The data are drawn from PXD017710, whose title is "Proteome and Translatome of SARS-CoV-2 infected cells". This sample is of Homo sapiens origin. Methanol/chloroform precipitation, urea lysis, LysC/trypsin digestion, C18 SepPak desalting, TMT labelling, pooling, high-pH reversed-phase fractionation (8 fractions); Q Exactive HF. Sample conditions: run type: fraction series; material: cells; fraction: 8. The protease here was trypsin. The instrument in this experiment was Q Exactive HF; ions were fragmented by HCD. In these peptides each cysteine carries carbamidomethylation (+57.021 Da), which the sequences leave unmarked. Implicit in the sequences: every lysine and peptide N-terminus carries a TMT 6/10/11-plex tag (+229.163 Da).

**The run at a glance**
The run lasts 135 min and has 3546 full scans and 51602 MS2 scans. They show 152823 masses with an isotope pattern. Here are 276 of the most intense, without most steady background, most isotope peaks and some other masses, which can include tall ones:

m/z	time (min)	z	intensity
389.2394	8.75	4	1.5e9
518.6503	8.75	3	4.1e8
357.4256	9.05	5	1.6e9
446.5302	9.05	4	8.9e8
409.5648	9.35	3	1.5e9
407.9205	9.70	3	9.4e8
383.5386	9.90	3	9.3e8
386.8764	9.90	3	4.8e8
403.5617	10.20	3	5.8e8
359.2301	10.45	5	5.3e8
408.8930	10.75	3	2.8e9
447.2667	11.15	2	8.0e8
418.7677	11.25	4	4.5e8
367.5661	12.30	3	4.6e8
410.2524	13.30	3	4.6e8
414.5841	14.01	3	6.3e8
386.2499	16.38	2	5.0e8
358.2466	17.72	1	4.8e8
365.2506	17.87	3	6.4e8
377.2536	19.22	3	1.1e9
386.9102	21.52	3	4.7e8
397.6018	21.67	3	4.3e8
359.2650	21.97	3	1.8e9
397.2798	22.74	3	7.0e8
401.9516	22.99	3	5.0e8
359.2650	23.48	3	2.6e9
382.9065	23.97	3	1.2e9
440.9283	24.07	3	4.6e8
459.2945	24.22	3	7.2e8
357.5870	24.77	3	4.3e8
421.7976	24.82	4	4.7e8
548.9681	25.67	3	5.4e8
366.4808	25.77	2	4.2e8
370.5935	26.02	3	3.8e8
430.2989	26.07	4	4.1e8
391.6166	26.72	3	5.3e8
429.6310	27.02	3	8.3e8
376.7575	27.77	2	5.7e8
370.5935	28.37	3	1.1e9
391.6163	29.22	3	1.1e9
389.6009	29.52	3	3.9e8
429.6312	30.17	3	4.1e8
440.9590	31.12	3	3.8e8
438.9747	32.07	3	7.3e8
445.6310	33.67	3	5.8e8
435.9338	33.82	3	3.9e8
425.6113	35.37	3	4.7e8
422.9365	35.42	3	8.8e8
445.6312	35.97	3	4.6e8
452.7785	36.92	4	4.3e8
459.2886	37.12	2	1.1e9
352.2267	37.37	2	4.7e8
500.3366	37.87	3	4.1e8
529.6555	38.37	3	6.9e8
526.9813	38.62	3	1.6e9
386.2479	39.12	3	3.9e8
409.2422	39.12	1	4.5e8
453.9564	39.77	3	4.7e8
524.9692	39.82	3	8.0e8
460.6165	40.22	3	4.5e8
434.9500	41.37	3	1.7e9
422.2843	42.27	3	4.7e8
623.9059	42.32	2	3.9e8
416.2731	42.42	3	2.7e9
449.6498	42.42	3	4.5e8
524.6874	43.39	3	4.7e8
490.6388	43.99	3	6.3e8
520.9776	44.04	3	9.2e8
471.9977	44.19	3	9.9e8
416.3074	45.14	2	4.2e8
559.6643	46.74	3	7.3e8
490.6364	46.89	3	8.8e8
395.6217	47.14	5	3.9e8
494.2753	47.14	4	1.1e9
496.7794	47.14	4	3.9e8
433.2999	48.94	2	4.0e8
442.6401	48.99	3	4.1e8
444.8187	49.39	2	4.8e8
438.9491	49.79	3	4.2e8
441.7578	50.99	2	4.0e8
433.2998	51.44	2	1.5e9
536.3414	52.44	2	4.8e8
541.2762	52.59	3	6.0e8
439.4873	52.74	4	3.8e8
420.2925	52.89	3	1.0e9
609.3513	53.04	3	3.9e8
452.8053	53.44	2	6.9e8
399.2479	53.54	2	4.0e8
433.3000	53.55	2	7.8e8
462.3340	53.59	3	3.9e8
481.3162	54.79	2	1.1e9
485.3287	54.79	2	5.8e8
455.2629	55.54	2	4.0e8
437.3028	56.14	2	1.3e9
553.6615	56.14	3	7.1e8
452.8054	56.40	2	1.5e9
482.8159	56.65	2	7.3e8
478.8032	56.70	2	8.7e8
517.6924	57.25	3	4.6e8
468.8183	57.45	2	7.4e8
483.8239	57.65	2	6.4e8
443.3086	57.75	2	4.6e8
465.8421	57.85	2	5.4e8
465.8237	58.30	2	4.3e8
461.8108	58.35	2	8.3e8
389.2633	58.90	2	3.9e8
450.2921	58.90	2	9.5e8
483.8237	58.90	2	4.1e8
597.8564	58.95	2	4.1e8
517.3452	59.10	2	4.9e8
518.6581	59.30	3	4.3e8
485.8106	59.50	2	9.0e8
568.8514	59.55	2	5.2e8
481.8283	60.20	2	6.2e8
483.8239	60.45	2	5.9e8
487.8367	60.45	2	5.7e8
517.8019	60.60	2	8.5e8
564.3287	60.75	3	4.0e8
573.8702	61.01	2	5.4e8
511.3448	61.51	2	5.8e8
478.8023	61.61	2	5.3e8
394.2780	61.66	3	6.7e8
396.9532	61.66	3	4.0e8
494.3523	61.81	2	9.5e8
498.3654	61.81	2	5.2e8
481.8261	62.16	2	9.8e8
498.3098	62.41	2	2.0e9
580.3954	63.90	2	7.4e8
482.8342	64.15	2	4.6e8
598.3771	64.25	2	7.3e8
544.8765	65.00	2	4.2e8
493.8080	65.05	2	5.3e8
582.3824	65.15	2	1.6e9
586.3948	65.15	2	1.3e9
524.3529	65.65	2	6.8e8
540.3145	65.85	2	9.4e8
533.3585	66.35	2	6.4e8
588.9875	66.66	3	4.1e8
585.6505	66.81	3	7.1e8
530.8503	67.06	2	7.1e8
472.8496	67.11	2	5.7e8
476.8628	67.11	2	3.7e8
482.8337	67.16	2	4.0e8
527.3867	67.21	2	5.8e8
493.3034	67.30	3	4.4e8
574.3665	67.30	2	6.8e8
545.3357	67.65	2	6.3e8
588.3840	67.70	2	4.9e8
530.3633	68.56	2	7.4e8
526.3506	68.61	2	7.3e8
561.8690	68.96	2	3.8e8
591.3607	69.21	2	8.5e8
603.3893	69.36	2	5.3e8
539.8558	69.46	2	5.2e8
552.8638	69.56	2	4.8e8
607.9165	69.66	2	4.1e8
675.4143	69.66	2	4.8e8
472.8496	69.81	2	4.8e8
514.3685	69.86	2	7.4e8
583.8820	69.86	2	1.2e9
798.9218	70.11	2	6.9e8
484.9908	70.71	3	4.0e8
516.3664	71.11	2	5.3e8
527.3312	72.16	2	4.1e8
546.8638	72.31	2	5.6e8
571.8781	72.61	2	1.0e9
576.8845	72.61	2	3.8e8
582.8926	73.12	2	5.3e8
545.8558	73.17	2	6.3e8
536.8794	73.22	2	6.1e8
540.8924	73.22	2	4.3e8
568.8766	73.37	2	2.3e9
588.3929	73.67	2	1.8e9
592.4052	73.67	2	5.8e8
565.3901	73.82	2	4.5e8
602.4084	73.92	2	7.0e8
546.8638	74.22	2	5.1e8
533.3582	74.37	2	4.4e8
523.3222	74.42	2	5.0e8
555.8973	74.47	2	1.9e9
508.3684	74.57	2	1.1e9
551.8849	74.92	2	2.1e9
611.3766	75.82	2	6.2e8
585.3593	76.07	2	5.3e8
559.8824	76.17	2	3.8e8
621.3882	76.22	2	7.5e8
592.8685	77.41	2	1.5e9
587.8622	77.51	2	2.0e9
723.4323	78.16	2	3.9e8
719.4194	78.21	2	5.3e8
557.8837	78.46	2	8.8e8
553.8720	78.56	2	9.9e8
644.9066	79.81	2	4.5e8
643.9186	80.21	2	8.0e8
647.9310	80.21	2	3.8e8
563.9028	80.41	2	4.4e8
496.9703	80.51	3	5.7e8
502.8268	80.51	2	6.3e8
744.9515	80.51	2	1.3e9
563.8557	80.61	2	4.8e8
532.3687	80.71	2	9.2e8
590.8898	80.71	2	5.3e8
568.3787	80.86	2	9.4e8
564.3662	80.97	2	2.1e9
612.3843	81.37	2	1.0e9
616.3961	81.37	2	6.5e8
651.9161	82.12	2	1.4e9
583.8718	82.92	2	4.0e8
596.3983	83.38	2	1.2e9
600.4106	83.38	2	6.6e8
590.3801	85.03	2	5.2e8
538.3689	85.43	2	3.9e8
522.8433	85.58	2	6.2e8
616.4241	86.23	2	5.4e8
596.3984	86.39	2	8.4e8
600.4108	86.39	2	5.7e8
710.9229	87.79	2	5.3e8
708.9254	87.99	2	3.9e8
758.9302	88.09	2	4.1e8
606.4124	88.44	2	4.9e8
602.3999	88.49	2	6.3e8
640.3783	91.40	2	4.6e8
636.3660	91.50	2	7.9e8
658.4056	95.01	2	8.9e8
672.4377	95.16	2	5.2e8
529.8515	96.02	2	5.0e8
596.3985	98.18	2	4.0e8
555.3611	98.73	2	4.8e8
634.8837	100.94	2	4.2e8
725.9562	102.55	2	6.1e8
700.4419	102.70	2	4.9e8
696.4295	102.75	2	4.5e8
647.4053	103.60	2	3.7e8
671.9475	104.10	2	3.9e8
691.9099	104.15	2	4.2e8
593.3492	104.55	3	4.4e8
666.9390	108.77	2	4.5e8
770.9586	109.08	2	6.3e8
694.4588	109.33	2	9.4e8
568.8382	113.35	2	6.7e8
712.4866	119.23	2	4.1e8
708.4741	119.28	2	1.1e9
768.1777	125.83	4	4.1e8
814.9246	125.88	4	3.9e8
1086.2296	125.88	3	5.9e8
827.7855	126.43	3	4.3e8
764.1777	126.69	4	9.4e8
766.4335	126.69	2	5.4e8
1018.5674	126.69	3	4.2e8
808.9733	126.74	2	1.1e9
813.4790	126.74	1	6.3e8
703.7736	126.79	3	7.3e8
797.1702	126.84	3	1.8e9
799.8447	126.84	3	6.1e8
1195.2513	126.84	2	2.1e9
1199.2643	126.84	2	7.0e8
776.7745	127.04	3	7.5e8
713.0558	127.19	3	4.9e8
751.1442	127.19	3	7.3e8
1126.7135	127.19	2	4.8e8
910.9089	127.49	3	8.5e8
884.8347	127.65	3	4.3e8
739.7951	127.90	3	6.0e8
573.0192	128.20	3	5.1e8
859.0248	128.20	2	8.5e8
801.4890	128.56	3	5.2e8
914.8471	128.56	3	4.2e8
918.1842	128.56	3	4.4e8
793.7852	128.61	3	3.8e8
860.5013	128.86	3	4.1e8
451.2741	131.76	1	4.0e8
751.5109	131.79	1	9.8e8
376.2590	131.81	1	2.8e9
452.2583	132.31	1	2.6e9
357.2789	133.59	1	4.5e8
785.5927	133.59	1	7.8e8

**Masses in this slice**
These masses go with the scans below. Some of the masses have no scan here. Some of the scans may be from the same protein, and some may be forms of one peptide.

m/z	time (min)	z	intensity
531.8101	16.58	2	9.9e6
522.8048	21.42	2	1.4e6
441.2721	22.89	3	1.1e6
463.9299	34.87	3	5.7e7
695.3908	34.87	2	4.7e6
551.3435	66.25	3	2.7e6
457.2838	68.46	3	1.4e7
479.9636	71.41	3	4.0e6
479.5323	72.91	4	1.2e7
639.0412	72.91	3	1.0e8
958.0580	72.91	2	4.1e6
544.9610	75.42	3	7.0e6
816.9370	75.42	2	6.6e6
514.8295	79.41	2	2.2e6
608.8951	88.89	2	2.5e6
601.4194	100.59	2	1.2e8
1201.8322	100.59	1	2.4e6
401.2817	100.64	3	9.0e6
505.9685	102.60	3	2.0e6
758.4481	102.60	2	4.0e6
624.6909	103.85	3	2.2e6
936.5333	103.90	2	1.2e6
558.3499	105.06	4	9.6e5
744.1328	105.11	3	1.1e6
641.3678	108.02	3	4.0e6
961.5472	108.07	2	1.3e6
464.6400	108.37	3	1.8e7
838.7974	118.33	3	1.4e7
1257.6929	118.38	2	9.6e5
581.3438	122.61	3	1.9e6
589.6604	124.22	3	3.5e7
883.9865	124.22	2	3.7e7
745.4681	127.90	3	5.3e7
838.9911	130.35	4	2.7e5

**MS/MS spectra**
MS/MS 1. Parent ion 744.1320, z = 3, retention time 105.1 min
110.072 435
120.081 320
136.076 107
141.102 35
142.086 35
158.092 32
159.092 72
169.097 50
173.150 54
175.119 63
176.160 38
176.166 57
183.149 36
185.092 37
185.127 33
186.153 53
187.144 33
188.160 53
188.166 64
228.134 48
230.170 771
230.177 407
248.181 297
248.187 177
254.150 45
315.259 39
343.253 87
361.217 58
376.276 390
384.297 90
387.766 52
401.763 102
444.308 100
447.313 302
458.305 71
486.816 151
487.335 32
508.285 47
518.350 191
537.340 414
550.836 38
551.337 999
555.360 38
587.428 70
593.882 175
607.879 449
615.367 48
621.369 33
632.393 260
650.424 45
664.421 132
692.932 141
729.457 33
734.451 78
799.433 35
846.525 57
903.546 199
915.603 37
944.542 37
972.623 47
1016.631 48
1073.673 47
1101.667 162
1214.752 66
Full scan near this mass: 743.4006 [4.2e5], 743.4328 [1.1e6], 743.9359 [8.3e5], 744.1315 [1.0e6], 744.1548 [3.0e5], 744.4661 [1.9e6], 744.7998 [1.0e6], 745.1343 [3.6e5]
Peak identities:
551.337  b6++
230.170  intact tag
607.879  b7++
376.276  y1+
447.313  y2+
632.393  y4+
903.546  y7+
518.350  y3+
1101.667  b6+
486.816  b5++
692.932  b9++
664.421  b8++
401.763  b3++
734.451  b10-H2O++
458.305  b4++
587.428  b1+
1214.752  b7+
846.525  y6+
1016.631  y8+
615.367  y4-NH3+
228.134  int(LN)
972.623  b5+
1073.673  a6+
915.603  b4+
621.369  y10-NH3++
ID: KQSLGELIGTLNAAK, confident

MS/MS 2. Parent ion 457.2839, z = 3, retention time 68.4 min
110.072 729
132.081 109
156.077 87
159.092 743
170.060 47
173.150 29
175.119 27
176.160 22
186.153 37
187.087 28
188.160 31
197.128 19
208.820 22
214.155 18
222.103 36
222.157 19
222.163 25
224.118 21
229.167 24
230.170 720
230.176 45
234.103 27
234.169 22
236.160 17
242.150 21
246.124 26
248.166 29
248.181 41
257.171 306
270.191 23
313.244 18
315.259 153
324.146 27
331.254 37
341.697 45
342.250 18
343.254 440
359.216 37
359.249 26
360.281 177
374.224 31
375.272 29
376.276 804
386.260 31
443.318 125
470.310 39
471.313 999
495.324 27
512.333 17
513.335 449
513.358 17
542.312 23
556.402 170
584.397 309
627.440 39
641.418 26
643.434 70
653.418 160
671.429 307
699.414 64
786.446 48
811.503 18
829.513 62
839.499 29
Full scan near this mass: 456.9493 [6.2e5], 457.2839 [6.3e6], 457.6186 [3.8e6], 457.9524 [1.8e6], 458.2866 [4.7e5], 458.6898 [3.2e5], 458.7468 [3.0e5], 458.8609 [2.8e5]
Peak identities:
471.313  b2+
376.276  y1+
159.092  W immonium
110.072  H immonium
230.170  intact tag
513.335  y2+
343.254  b1+
584.397  b3+
671.429  b4+
257.171  y2++
556.402  a3+
653.418  b4-H2O+
315.259  a1+
443.318  a2+
643.434  a4+
699.414  y3+
786.446  y4+
341.697  y3-NH3++
839.499  b5-H2O+
324.146  int(WH)
495.324  y2-H2O+
359.249  y1-NH3+
242.150  int(QI)
214.155  int(QI-CO)
ID: LQISWHK, confident

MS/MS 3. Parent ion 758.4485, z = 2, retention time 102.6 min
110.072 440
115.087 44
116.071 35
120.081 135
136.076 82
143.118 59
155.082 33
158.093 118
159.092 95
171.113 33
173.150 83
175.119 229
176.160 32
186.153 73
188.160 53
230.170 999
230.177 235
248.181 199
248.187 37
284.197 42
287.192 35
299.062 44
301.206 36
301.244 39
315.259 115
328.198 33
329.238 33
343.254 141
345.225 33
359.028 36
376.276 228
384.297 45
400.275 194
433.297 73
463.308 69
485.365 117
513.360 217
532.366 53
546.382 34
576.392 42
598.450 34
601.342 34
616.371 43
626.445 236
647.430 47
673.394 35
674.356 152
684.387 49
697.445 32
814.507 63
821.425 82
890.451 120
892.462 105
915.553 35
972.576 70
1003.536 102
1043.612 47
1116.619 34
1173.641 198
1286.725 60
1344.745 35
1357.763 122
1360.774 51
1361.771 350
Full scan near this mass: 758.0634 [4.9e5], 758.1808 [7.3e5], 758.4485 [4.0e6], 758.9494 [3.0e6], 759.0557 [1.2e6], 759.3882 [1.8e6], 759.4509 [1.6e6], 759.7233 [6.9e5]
Peak identities:
230.170  intact tag
626.445  b4+
175.119  y1+
513.360  b3+
1173.641  y12+
400.275  b2+
343.254  b1+
890.451  y9+
158.093  y1-NH3+
485.365  a3+
315.259  a1+
1003.536  y10+
972.576  b8+
814.507  b6+
1043.612  b9+
284.197  int(GLL)
915.553  b7+
601.342  y6+
1116.619  y11+
598.450  a4+
328.198  y3-NH3+
345.225  y3+
ID: LGLLMGTGAQGLR, confident

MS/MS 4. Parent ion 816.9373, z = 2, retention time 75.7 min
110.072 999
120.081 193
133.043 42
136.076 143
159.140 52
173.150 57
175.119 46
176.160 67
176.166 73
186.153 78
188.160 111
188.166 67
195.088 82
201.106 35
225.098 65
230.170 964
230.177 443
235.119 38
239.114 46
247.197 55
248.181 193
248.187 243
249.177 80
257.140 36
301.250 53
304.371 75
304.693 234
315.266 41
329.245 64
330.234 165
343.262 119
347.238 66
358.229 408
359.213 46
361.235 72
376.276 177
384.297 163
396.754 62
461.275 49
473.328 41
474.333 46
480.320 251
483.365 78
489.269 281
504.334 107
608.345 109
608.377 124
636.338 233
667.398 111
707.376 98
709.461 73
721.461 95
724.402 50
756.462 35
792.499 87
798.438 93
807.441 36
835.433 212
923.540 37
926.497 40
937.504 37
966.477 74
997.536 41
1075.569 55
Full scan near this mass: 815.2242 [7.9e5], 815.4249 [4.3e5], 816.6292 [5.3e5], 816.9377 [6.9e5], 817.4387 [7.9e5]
Peak identities:
230.170  intact tag
358.229  b1+
489.269  b2+
636.338  b3+
835.433  b5+
120.081  F immonium
376.276  y1+
330.234  a1+
136.076  Y immonium
667.398  y3+
608.345  a3+
504.334  y2+
707.376  b4+
798.438  y4+
966.477  b6+
461.275  a2+
997.536  y6+
926.497  y5+
807.441  a5+
ID: QMFAQMYQK, confident

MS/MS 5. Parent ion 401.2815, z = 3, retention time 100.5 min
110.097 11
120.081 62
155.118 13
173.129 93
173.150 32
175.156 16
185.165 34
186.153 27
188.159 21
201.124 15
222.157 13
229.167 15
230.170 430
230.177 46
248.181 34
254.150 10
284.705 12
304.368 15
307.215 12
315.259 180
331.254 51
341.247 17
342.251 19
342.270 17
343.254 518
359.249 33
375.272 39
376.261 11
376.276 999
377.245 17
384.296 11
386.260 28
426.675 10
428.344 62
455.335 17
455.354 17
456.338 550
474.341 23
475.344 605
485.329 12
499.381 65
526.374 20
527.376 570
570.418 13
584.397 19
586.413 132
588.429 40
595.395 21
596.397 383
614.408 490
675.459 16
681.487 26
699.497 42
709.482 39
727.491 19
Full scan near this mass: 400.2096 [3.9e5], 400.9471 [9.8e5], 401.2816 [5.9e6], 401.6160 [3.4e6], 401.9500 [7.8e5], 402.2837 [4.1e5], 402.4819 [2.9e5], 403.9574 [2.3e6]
Peak identities:
376.276  y1+
475.344  y2+
527.376  b3+
456.338  b2+
343.254  b1+
614.408  b4+
230.170  intact tag
596.397  b4-H2O+
315.259  a1+
586.413  a4+
173.129  int(SL-CO)
499.381  a3+
428.344  a2+
699.497  a5+
588.429  y3+
709.482  b5-H2O+
359.249  y1-NH3+
727.491  b5+
675.459  y4+
201.124  int(SL)
570.418  y3-H2O+
ID: LLASLVK, confident

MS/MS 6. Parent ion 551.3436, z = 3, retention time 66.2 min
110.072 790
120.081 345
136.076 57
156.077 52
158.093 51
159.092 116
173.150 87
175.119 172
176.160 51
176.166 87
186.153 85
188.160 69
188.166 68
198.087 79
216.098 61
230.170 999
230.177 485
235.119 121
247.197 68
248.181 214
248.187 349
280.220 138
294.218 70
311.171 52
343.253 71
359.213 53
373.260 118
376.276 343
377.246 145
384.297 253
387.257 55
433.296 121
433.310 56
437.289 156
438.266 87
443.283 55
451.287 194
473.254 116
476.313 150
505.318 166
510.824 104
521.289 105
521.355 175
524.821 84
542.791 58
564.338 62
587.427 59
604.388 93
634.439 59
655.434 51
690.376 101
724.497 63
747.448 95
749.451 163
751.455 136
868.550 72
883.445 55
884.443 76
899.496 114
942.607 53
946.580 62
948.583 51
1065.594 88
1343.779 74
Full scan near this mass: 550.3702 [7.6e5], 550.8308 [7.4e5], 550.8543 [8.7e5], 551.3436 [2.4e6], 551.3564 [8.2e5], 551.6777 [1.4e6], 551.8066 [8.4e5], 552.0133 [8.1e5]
Peak identities:
230.170  intact tag
120.081  F immonium
376.276  y1+
451.287  b3++
505.318  y2+
751.455  y4+
159.092  W immonium
604.388  y3+
1065.594  y6+
524.821  b4++
294.218  b1++
587.427  b1+
387.257  b2++
ID: KWQFVEK, confident

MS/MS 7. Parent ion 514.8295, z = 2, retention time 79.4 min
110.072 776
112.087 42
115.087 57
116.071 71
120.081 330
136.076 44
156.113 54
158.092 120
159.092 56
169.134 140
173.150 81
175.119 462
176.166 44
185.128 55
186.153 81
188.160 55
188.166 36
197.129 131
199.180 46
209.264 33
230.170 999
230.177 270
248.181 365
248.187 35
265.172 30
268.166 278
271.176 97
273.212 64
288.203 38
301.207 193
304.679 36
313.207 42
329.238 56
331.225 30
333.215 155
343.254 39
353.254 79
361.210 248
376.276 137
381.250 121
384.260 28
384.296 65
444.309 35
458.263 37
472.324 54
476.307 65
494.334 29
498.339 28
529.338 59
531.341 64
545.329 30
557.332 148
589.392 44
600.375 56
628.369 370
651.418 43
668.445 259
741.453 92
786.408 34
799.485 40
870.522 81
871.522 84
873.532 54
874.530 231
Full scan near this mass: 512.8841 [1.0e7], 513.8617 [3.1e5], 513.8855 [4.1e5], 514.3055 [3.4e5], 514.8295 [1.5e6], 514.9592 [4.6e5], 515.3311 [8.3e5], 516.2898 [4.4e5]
Peak identities:
230.170  intact tag
175.119  y1+
628.369  b4+
268.166  int(PVA)
668.445  y6+
361.210  b1+
333.215  a1+
557.332  b3+
381.250  int(PVAL)
158.092  y1-NH3+
271.176  y2-NH3+
741.453  b5+
529.338  a3+
600.375  a4+
472.324  y4+
651.418  y6-NH3+
112.087  R-NH3 immonium
288.203  y2+
458.263  b2+
494.334  int(PVALL)
384.260  y3-NH3+
ID: MPVALLR, confident

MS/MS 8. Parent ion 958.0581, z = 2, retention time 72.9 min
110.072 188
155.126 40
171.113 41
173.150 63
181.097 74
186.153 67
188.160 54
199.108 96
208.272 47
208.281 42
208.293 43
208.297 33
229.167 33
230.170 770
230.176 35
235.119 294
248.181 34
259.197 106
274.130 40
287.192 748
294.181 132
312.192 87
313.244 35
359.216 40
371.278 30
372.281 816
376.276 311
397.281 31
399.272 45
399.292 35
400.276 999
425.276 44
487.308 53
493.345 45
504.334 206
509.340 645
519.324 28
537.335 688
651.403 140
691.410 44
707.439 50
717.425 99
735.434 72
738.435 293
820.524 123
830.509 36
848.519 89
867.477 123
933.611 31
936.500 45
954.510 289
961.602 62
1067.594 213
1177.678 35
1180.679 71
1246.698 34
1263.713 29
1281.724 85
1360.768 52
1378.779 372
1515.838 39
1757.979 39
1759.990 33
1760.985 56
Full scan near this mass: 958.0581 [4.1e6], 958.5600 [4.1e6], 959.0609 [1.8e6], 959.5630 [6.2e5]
Peak identities:
400.276  b2+
372.281  a2+
230.170  intact tag
287.192  b1+
537.335  b3+
509.340  a3+
1378.779  y10+
376.276  y1+
235.119  int(HP)
738.435  y4+
954.510  y6+
1067.594  y7+
504.334  y2+
110.072  H immonium
651.403  y3+
294.181  int(PTI-H2O)
867.477  y5+
820.524  a6+
259.197  a1+
717.425  b5-H2O+
199.108  int(PT)
848.519  b6+
312.192  int(PTI)
1281.724  y9+
181.097  int(PT-H2O)
735.434  b5+
1180.679  y8+
961.602  b7+
487.308  y2-NH3+
1360.768  y10-H2O+
707.439  a5+
936.500  y6-H2O+
425.276  int(PTII)
171.113  int(PT-CO)
1515.838  y11+
830.509  b6-H2O+
1177.678  b9+
1246.698  b10-H2O+
933.611  a7+
1263.713  y9-H2O+
519.324  b3-H2O+
ID: GIHPTIISESFQK, confident

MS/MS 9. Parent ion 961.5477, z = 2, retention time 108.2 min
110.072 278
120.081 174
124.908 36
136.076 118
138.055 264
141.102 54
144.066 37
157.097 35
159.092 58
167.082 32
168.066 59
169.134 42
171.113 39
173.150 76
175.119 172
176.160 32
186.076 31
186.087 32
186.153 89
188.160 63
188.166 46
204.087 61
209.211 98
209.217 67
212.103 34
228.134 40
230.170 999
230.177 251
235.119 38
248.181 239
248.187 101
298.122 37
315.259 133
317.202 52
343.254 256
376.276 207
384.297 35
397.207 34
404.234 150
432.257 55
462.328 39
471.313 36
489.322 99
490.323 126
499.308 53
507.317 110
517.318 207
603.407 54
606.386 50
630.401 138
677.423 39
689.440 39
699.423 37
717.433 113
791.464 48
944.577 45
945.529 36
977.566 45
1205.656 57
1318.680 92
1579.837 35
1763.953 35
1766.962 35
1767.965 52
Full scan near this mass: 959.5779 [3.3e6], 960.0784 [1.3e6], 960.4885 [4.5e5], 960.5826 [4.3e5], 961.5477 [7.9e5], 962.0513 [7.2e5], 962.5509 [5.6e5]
Peak identities:
230.170  intact tag
376.276  y1+
517.318  b3+
404.234  b2+
630.401  b4+
717.433  b5+
507.317  y2+
489.322  a3+
1205.656  y9+
499.308  b3-H2O+
317.202  b1+
606.386  y3+
791.464  y5+
977.566  y7+
677.423  y4+
689.440  a5+
699.423  b5-H2O+
945.529  b7+
ID: SSLLSPMSVNAVMK, confident

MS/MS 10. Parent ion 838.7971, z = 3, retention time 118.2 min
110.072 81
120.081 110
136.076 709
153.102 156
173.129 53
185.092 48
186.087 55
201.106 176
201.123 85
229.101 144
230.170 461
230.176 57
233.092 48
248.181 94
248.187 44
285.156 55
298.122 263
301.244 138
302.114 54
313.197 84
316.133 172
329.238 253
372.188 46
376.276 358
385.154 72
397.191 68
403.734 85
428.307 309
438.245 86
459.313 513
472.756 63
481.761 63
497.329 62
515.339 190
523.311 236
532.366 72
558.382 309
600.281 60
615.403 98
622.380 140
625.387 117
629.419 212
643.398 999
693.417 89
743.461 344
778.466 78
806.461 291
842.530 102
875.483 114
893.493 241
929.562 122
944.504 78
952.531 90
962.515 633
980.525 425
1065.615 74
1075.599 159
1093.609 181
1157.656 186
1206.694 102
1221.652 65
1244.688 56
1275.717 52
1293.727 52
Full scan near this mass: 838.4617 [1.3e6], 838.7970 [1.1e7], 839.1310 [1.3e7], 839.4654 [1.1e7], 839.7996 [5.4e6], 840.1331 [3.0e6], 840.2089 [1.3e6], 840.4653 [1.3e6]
Peak identities:
643.398  b4+
136.076  Y immonium
962.515  b7-H2O+
459.313  y2-CH4SO+
230.170  intact tag
980.525  b7+
376.276  y1+
743.461  y5-CH4SO+
558.382  y3-CH4SO+
428.307  b2+
806.461  b5+
298.122  int(SPM-H2O)
329.238  b1+
893.493  b6+
523.311  y2+
629.419  y4-CH4SO+
515.339  b3+
1157.656  y9-CH4SO+
1093.609  b8+
201.106  int(PM-CO)
316.133  int(SPM)
1075.599  b8-H2O+
229.101  int(PM)
622.380  y3+
301.244  a1+
929.562  y7-CH4SO+
625.387  b4-H2O+
875.483  b6-H2O+
842.530  y6-CH4SO+
1206.694  b9+
615.403  a4+
952.531  a7+
693.417  y4+
201.123  int(SL)
778.466  a5+
1065.615  a8+
1221.652  y9+
497.329  b3-H2O+
600.281  int(PMSVNA)
1244.688  y10-CH4SO+
186.087  int(NA)
285.156  int(VNA)
173.129  int(SL-CO)
1275.717  b10-H2O+
1293.727  b10+
185.092  int(SP)
372.188  int(SVNA)
ID: VVSQYSSLLSPMSVNAVM(+15.99)K, confident

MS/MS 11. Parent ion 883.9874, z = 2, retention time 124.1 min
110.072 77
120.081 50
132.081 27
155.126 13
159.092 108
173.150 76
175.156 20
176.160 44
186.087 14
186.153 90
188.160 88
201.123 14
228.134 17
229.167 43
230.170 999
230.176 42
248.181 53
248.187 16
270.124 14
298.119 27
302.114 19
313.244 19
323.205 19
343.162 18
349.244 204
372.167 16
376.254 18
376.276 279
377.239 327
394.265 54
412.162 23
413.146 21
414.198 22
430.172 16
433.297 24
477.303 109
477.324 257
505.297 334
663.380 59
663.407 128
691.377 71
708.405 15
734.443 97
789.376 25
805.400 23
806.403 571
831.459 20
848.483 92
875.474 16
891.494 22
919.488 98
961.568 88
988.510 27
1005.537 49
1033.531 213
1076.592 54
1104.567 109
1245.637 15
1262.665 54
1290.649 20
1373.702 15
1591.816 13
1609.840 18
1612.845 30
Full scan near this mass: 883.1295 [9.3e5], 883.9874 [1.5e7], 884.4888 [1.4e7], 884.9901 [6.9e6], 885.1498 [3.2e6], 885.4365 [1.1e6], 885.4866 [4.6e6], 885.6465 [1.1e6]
Peak identities:
230.170  intact tag
806.403  b4+
505.297  b2+
377.239  b1+
376.276  y1+
477.324  y2+
1033.531  b6+
349.244  a1+
663.407  y3+
477.303  a2+
1104.567  b7+
159.092  W immonium
919.488  b5+
734.443  y4+
848.483  y5+
961.568  y6+
691.377  b3+
663.380  a3+
1262.665  y8+
1076.592  y7+
120.081  F immonium
1005.537  a6+
789.376  b4-NH3+
414.198  int(DLNA)
891.494  a5+
831.459  y5-NH3+
1290.649  b8+
302.114  int(WD)
343.162  int(DLN)
228.134  int(LN)
430.172  int(QWD)
875.474  precursor-NH3++
372.167  int(NAW)
1245.637  y8-NH3+
186.087  int(NA)
ID: FQWDLNAWTK, confident

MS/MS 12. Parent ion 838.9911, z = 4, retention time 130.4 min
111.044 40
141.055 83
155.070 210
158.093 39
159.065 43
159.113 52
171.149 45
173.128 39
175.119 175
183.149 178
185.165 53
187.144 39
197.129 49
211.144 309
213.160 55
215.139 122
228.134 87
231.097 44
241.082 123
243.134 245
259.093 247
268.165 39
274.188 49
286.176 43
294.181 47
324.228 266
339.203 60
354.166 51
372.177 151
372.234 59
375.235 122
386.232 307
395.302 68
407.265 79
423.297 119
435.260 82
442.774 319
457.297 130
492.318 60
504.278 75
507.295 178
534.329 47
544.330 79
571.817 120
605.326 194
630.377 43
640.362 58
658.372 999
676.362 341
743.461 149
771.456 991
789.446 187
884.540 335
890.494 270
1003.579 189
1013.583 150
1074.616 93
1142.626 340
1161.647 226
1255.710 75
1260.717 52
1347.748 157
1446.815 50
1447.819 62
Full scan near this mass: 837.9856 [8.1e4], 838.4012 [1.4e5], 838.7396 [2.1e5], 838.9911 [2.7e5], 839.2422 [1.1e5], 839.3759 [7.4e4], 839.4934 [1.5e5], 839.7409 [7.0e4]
Peak identities:
658.372  b5+
771.456  b6+
676.362  y6+
1142.626  b9+
884.540  b7+
211.144  int(PL)
890.494  y8+
324.228  int(PLL)
259.093  int(EE)
243.134  int(LE)
1161.647  y11+
605.326  y5+
1003.579  y9+
789.446  y7+
183.149  int(PL-CO)
175.119  y1+
1347.748  y13+
372.177  int(LEE)
1013.583  b8+
743.461  a6+
457.297  b3+
241.082  int(EE-H2O)
215.139  int(LT)
375.235  y3+
423.297  int(PLLV)
1074.616  y10+
228.134  int(NI)
544.330  b4+
1255.710  b10+
504.278  y4+
1447.819  y27++
339.203  int(QPL)
640.362  b5-H2O+
213.160  int(LV)
185.165  int(LV-CO)
1260.717  y12+
354.166  int(LEE-H2O)
1446.815  y14+
197.129  int(LT-H2O)
274.188  y2+
231.097  int(TE)
630.377  a5+
286.176  int(VSV)
158.093  y1-NH3+
187.144  int(LT-CO)
268.165  int(VSV-H2O)
ID: GGISNILEELVVQPLLVSVSALTLATETVR selected as M+2, confident

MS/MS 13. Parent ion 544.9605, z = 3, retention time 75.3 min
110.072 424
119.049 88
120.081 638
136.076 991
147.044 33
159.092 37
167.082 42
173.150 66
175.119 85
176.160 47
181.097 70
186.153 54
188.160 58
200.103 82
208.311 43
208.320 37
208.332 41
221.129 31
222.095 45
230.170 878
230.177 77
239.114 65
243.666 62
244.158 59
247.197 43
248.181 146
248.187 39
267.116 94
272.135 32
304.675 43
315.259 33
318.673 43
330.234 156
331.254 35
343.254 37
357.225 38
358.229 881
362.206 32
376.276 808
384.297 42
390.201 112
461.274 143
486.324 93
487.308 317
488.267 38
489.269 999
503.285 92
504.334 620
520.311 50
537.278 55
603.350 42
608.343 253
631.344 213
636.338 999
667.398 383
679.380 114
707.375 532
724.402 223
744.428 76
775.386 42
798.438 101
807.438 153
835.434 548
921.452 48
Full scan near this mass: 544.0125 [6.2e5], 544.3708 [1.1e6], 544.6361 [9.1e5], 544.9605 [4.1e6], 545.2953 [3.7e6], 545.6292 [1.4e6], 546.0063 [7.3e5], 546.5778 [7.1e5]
The same neutral mass as scan 4, at another charge and at about the same time. Recurring here: scan 4's b2+, b3+, b4+, b5+, y1+, y2+, y3+ and y4+.
Peak identities:
489.269  b2+
636.338  b3+
136.076  Y immonium
358.229  b1+
230.170  intact tag
376.276  y1+
120.081  F immonium
504.334  y2+
835.434  b5+
707.375  b4+
667.398  y3+
487.308  y2-NH3+
608.343  a3+
330.234  a1+
807.438  a5+
461.274  a2+
679.380  a4+
798.438  y4+
486.324  y2-H2O+
200.103  int(AQ)
244.158  y2-NH3++
ID: QMFAQMYQK, confident

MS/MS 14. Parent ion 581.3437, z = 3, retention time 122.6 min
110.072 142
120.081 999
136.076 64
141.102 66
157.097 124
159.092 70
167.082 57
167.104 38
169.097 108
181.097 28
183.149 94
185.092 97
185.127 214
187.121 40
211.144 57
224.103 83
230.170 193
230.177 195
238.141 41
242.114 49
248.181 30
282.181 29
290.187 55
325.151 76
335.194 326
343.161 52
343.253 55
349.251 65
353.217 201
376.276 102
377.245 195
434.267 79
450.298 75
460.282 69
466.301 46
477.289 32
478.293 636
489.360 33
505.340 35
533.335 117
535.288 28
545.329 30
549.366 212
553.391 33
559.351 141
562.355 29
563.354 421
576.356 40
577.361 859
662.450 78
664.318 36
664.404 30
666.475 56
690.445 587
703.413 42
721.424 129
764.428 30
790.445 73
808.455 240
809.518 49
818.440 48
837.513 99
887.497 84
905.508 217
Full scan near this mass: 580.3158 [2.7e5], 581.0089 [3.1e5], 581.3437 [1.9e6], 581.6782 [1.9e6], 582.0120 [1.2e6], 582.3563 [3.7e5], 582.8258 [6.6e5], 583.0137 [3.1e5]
Peak identities:
120.081  F immonium
577.361  b3+
690.445  b4+
905.508  y6+
549.366  a3+
377.245  b1+
230.170  intact tag
559.351  b3-H2O+
376.276  y1+
837.513  b5+
887.497  y6-H2O+
662.450  a4+
349.251  a1+
809.518  a5+
576.356  y3+
ID: FISLFSELEAK, possible

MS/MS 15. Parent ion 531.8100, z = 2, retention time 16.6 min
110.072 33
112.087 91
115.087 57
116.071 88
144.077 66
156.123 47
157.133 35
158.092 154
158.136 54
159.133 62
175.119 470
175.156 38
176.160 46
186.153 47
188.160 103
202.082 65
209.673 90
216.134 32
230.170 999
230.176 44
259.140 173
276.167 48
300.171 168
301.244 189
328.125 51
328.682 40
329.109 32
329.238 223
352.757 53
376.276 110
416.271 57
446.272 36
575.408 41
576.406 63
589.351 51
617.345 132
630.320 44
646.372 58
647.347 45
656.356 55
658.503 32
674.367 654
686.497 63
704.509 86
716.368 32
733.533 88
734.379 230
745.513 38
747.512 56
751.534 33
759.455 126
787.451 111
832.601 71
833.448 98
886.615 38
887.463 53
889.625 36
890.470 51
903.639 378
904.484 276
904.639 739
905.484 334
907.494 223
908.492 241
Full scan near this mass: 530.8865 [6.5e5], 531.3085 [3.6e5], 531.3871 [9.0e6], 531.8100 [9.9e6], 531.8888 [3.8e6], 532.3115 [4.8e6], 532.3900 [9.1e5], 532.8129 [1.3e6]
Peak identities:
230.170  intact tag
674.367  b5+
175.119  y1+
734.379  y7+
329.238  b1+
301.244  a1+
259.140  y2-NH3+
158.092  y1-NH3+
617.345  b4+
759.455  a6+
787.451  b6+
112.087  R-NH3 immonium
646.372  a5+
416.271  b2+
656.356  b5-H2O+
589.351  a4+
276.167  y2+
647.347  y6+
630.320  y6-NH3+
446.272  y4+
716.368  y7-H2O+
ID: VSNSGITR, confident

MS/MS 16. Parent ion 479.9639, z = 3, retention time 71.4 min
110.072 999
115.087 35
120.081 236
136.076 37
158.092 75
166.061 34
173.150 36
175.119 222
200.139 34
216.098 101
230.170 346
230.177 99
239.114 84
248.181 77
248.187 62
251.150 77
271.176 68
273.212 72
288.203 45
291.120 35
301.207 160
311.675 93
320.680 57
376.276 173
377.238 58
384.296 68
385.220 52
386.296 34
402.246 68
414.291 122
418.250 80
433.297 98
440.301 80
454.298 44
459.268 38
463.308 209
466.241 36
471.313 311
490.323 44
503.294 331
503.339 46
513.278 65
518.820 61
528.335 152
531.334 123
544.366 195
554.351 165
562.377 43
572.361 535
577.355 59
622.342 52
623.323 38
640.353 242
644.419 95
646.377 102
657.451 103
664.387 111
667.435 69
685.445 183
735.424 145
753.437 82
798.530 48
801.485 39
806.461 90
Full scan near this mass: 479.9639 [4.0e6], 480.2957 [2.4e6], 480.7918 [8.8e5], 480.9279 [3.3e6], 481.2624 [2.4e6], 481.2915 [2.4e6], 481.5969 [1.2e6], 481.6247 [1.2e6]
Peak identities:
110.072  H immonium
572.361  b4+
230.170  intact tag
503.294  y4+
471.313  b3+
640.353  y5+
175.119  y1+
544.366  a4+
685.445  b5+
554.351  b4-H2O+
301.207  b1+
735.424  y6-H2O+
414.291  b2+
657.451  a5+
216.098  int(TN)
311.675  y5-H2O++
239.114  int(HT)
753.437  y6+
251.150  int(LH)
158.092  y1-NH3+
273.212  a1+
667.435  b5-H2O+
271.176  y2-NH3+
402.246  y3+
518.820  b8++
320.680  y5++
622.342  y5-H2O+
385.220  y3-NH3+
798.530  b6+
288.203  y2+
623.323  y5-NH3+
466.241  int(LHTN)
386.296  a2+
ID: ALGTLLHTNLR, confident

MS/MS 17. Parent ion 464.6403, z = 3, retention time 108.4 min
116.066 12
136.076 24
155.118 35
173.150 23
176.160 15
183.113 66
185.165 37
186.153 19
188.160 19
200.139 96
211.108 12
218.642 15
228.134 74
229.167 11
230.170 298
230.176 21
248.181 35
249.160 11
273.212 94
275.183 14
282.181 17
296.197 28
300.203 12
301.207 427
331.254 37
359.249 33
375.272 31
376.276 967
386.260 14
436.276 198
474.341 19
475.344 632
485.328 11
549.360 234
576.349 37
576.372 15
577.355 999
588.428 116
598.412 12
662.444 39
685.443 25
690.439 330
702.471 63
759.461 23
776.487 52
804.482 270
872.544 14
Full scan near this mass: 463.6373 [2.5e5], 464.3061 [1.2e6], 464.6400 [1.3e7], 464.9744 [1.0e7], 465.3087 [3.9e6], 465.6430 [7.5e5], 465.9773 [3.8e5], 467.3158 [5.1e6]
Peak identities:
577.355  b3+
376.276  y1+
475.344  y2+
301.207  b1+
690.439  b4+
230.170  intact tag
804.482  b5+
549.360  a3+
436.276  a2+
588.428  y3+
200.139  int(LN-CO)
273.212  a1+
228.134  int(LN)
702.471  y4+
776.487  a5+
662.444  a4+
359.249  y1-NH3+
685.443  y4-NH3+
136.076  Y immonium
ID: AYILNLVK, confident

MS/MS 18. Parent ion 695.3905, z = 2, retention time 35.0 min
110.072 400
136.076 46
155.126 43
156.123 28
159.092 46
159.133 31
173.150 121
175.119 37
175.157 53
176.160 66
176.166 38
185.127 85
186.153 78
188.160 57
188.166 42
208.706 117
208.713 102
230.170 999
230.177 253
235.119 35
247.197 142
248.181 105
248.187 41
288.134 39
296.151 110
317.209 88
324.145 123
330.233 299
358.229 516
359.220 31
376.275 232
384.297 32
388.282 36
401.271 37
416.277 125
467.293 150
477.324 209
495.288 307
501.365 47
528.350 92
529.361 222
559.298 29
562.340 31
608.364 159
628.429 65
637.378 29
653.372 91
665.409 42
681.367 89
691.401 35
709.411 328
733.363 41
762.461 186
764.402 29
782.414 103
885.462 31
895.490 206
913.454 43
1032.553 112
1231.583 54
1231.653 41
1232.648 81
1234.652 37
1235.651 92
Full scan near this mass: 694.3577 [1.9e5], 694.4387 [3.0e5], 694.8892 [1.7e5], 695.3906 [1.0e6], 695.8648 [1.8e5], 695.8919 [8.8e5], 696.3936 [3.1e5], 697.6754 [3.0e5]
Peak identities:
230.170  intact tag
358.229  b1+
110.072  H immonium
709.411  y4+
495.288  b2+
330.233  a1+
376.275  y1+
477.324  y2+
895.490  y5+
608.364  y3+
467.293  a2+
324.145  int(HW)
1032.553  y6+
296.151  int(HW-CO)
782.414  b4+
653.372  a3+
681.367  b3+
159.092  W immonium
913.454  b5+
288.134  int(WT)
691.401  y4-H2O+
885.462  a5+
764.402  b4-H2O+
ID: QHWTMTK, confident

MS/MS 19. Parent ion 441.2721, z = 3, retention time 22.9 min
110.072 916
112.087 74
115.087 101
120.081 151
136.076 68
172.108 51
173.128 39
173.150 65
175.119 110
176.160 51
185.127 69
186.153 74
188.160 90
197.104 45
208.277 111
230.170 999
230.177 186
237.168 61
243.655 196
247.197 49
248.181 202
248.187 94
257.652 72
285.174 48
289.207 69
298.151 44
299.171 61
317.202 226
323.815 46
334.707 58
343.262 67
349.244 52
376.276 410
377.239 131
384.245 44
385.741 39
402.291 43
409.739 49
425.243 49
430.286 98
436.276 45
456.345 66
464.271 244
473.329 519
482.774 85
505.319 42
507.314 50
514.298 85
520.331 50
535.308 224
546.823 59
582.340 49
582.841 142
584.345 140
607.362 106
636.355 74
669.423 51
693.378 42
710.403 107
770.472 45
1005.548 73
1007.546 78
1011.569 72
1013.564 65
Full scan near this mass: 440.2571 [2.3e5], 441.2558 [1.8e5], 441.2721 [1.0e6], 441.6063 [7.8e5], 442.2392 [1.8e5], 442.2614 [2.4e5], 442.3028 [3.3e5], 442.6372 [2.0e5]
Peak identities:
230.170  intact tag
473.329  y2+
376.276  y1+
464.271  b2+
317.202  b1+
535.308  b3+
120.081  F immonium
112.087  R-NH3 immonium
636.355  b4+
289.207  a1+
237.168  y2++
669.423  y4-NH3+
507.314  a3+
425.243  b6++
770.472  y5-NH3+
436.276  a2+
693.378  b5+
385.741  y5-NH3++
ID: SFATGRPK, confident

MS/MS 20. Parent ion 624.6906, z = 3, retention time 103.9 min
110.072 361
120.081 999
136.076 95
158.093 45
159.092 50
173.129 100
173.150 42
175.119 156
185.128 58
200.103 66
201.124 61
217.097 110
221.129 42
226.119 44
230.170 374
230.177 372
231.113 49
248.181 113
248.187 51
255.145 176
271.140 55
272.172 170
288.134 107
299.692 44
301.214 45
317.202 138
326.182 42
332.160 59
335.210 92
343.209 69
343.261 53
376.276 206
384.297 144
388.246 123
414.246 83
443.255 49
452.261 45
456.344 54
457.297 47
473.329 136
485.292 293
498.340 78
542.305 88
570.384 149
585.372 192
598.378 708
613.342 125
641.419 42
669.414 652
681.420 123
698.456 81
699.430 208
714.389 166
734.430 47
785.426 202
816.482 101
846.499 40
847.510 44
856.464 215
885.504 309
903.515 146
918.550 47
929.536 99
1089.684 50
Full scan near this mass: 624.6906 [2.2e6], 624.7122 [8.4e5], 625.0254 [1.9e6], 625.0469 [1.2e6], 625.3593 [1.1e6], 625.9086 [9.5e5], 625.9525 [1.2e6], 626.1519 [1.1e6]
Peak identities:
120.081  F immonium
598.378  b4+
669.414  b5+
230.170  intact tag
885.504  b7-H2O+
485.292  b3+
856.464  y9+
785.426  y8+
255.145  y2-NH3+
272.172  y2+
714.389  y7+
175.119  y1+
570.384  a4+
903.515  b7+
317.202  b1+
613.342  y6+
816.482  b6+
173.129  int(SL-CO)
542.305  y5+
414.246  y4+
343.209  y3+
200.103  int(AQ)
201.124  int(SL)
185.128  int(AL)
271.140  int(AQA)
457.297  a3+
158.093  y1-NH3+
326.182  y3-NH3+
641.419  a5+
ID: SPALAFSLAATAQAAPR, confident

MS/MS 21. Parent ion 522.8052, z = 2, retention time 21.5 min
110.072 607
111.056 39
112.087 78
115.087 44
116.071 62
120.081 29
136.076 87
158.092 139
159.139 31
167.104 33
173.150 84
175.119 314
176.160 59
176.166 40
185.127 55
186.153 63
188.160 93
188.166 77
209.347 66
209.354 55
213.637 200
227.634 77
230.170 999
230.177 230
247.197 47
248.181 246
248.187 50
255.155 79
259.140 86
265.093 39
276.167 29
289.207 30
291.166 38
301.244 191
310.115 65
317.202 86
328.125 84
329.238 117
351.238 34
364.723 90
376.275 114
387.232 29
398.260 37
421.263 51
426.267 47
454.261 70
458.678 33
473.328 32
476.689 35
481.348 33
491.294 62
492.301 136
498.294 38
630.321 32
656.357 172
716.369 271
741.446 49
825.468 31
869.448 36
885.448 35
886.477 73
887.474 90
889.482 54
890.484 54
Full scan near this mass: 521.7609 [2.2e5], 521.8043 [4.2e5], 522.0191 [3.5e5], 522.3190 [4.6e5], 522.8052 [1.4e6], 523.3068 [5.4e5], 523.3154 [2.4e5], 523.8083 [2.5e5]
Relative to scan 15, this peptide measures about 18.01 Da lighter. The peaks in common include that scan's b1+, y1+ and y2+. Moved by the same mass: that scan's b2+ to 398.260, b5+ to 656.357, y7+ to 716.369.
Peak identities:
230.170  intact tag
175.119  y1+
716.369  y7+
301.244  a1+
656.357  b5+
158.092  y1-NH3+
329.238  b1+
259.140  y2-NH3+
328.125  int(S(-18.01)NSG)
112.087  R-NH3 immonium
398.260  b2+
630.321  y6-NH3+
276.167  y2+
ID: VS(-18.01)NSGITR, probable

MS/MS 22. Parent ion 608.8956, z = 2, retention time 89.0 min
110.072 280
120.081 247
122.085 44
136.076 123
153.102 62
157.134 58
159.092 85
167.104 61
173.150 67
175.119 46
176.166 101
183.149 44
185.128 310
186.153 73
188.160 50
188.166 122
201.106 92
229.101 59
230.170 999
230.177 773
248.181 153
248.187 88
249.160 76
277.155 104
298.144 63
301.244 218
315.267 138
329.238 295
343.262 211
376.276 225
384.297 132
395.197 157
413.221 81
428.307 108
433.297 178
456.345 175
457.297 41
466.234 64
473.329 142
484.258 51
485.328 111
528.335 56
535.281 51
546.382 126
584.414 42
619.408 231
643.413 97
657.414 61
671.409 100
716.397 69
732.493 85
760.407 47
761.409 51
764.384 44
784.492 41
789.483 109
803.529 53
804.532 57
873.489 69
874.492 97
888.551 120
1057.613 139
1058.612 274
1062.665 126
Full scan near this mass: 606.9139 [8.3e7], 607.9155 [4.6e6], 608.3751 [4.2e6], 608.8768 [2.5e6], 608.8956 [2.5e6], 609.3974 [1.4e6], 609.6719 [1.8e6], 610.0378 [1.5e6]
Peak identities:
230.170  intact tag
329.238  b1+
376.276  y1+
301.244  a1+
433.297  y2+
546.382  y3+
888.551  y6+
485.328  b3+
789.483  y5+
428.307  b2+
671.409  b4+
643.413  a4+
159.092  W immonium
784.492  b5+
ID: VVGWLGK, likely

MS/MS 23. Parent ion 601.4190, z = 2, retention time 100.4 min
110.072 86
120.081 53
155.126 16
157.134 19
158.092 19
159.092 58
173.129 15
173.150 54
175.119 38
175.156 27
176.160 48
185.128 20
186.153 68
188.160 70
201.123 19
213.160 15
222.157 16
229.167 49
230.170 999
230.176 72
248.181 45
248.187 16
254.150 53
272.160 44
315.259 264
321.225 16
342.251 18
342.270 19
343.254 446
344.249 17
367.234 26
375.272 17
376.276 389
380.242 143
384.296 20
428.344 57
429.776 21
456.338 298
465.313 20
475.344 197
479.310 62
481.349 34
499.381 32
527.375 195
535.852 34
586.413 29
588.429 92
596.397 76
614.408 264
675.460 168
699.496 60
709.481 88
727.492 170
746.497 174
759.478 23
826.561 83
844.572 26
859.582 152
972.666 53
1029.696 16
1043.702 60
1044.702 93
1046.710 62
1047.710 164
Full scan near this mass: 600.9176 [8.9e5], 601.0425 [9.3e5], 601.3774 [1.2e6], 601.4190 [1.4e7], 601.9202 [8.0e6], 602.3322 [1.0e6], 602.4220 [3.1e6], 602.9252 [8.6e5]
The same neutral mass as scan 5, in a different charge state and at about the same time. Recurring here: scan 5's b2+, b3+, b4+, b5+, y1+, y2+, y3+ and y4+.
Peak identities:
230.170  intact tag
343.254  b1+
376.276  y1+
456.338  b2+
315.259  a1+
614.408  b4+
475.344  y2+
527.375  b3+
746.497  y5+
727.492  b5+
675.460  y4+
859.582  y6+
588.429  y3+
709.481  b5-H2O+
826.561  b6+
596.397  b4-H2O+
699.496  a5+
428.344  a2+
254.150  int(LAS-H2O)
272.160  int(LAS)
499.381  a3+
586.413  a4+
185.128  int(LA)
201.123  int(SL)
157.134  int(LA-CO)
213.160  int(LV)
173.129  int(SL-CO)
ID: LLASLVK, confident

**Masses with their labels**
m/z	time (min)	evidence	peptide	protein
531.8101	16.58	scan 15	VSNSGITR	CCT4
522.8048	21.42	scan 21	VS(-18.01)NSGITR	CCT4
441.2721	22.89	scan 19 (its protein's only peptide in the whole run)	SFATGRPK	RAD54L2 (rests on one peptide)
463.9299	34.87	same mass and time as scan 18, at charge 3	QHWTMTK	TRIM28
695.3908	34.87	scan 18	QHWTMTK	TRIM28
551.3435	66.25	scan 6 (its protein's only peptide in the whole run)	KWQFVEK	RNASEH2A (rests on one peptide)
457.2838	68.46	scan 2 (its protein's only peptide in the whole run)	LQISWHK	RBM27 (rests on one peptide)
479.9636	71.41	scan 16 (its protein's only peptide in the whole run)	ALGTLLHTNLR	NOTCH2 (rests on one peptide)
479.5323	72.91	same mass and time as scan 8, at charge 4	GIHPTIISESFQK	CCT4
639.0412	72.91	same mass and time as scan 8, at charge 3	GIHPTIISESFQK	CCT4
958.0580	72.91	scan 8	GIHPTIISESFQK	CCT4
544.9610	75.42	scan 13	QMFAQMYQK	ANXA7
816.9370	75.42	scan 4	QMFAQMYQK	ANXA7
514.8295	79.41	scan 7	MPVALLR	ANAPC2
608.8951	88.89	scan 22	VVGWLGK (uncertain)	ANAPC2, if the peptide is right
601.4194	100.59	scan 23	LLASLVK	TRIM28
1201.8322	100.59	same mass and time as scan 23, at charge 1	LLASLVK	TRIM28
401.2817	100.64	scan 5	LLASLVK	TRIM28
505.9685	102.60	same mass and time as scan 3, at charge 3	LGLLMGTGAQGLR	ANAPC2
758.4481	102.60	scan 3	LGLLMGTGAQGLR	ANAPC2
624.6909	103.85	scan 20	SPALAFSLAATAQAAPR	QKI
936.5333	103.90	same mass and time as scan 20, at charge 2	SPALAFSLAATAQAAPR	QKI
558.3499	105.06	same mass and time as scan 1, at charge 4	KQSLGELIGTLNAAK	TPI1
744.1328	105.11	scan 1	KQSLGELIGTLNAAK	TPI1
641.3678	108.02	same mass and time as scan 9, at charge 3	SSLLSPMSVNAVMK	CCT4
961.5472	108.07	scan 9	SSLLSPMSVNAVMK	CCT4
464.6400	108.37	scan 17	AYILNLVK	CCT4
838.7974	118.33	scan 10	VVSQYSSLLSPMSVNAVM(+15.99)K	CCT4
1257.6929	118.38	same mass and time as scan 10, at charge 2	VVSQYSSLLSPMSVNAVM(+15.99)K	CCT4
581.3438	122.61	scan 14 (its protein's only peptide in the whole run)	FISLFSELEAK (only a guess)	CHCT1, if the peptide is right (rests on one peptide)
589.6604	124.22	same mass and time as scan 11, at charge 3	FQWDLNAWTK	TRIM28
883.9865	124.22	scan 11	FQWDLNAWTK	TRIM28
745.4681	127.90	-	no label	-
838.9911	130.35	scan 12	GGISNILEELVVQPLLVSVSALTLATETVR selected as M+2	CCT4

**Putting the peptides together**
- Scans 3 and 7: 2 peptides of Anaphase-promoting complex subunit 2 (ANAPC2, Q9UJX6). These scans cover residues 138-150 and 687-693 of its 822 residues. Scan 22 may belong here too.
- Scans 5, 11, 18 and 23: 3 peptides of Transcription intermediary factor 1-beta (TRIM28, Q13263). These scans cover residues 255-261, 331-337 and 391-400 of its 835 residues.
- Scans 8, 9, 10, 12, 15, 17 and 21: 6 peptides of T-complex protein 1 subunit delta (CCT4, P50991). These scans cover residues 127-139, 175-193, 233-240, 281-288 and 498-527 of its 539 residues.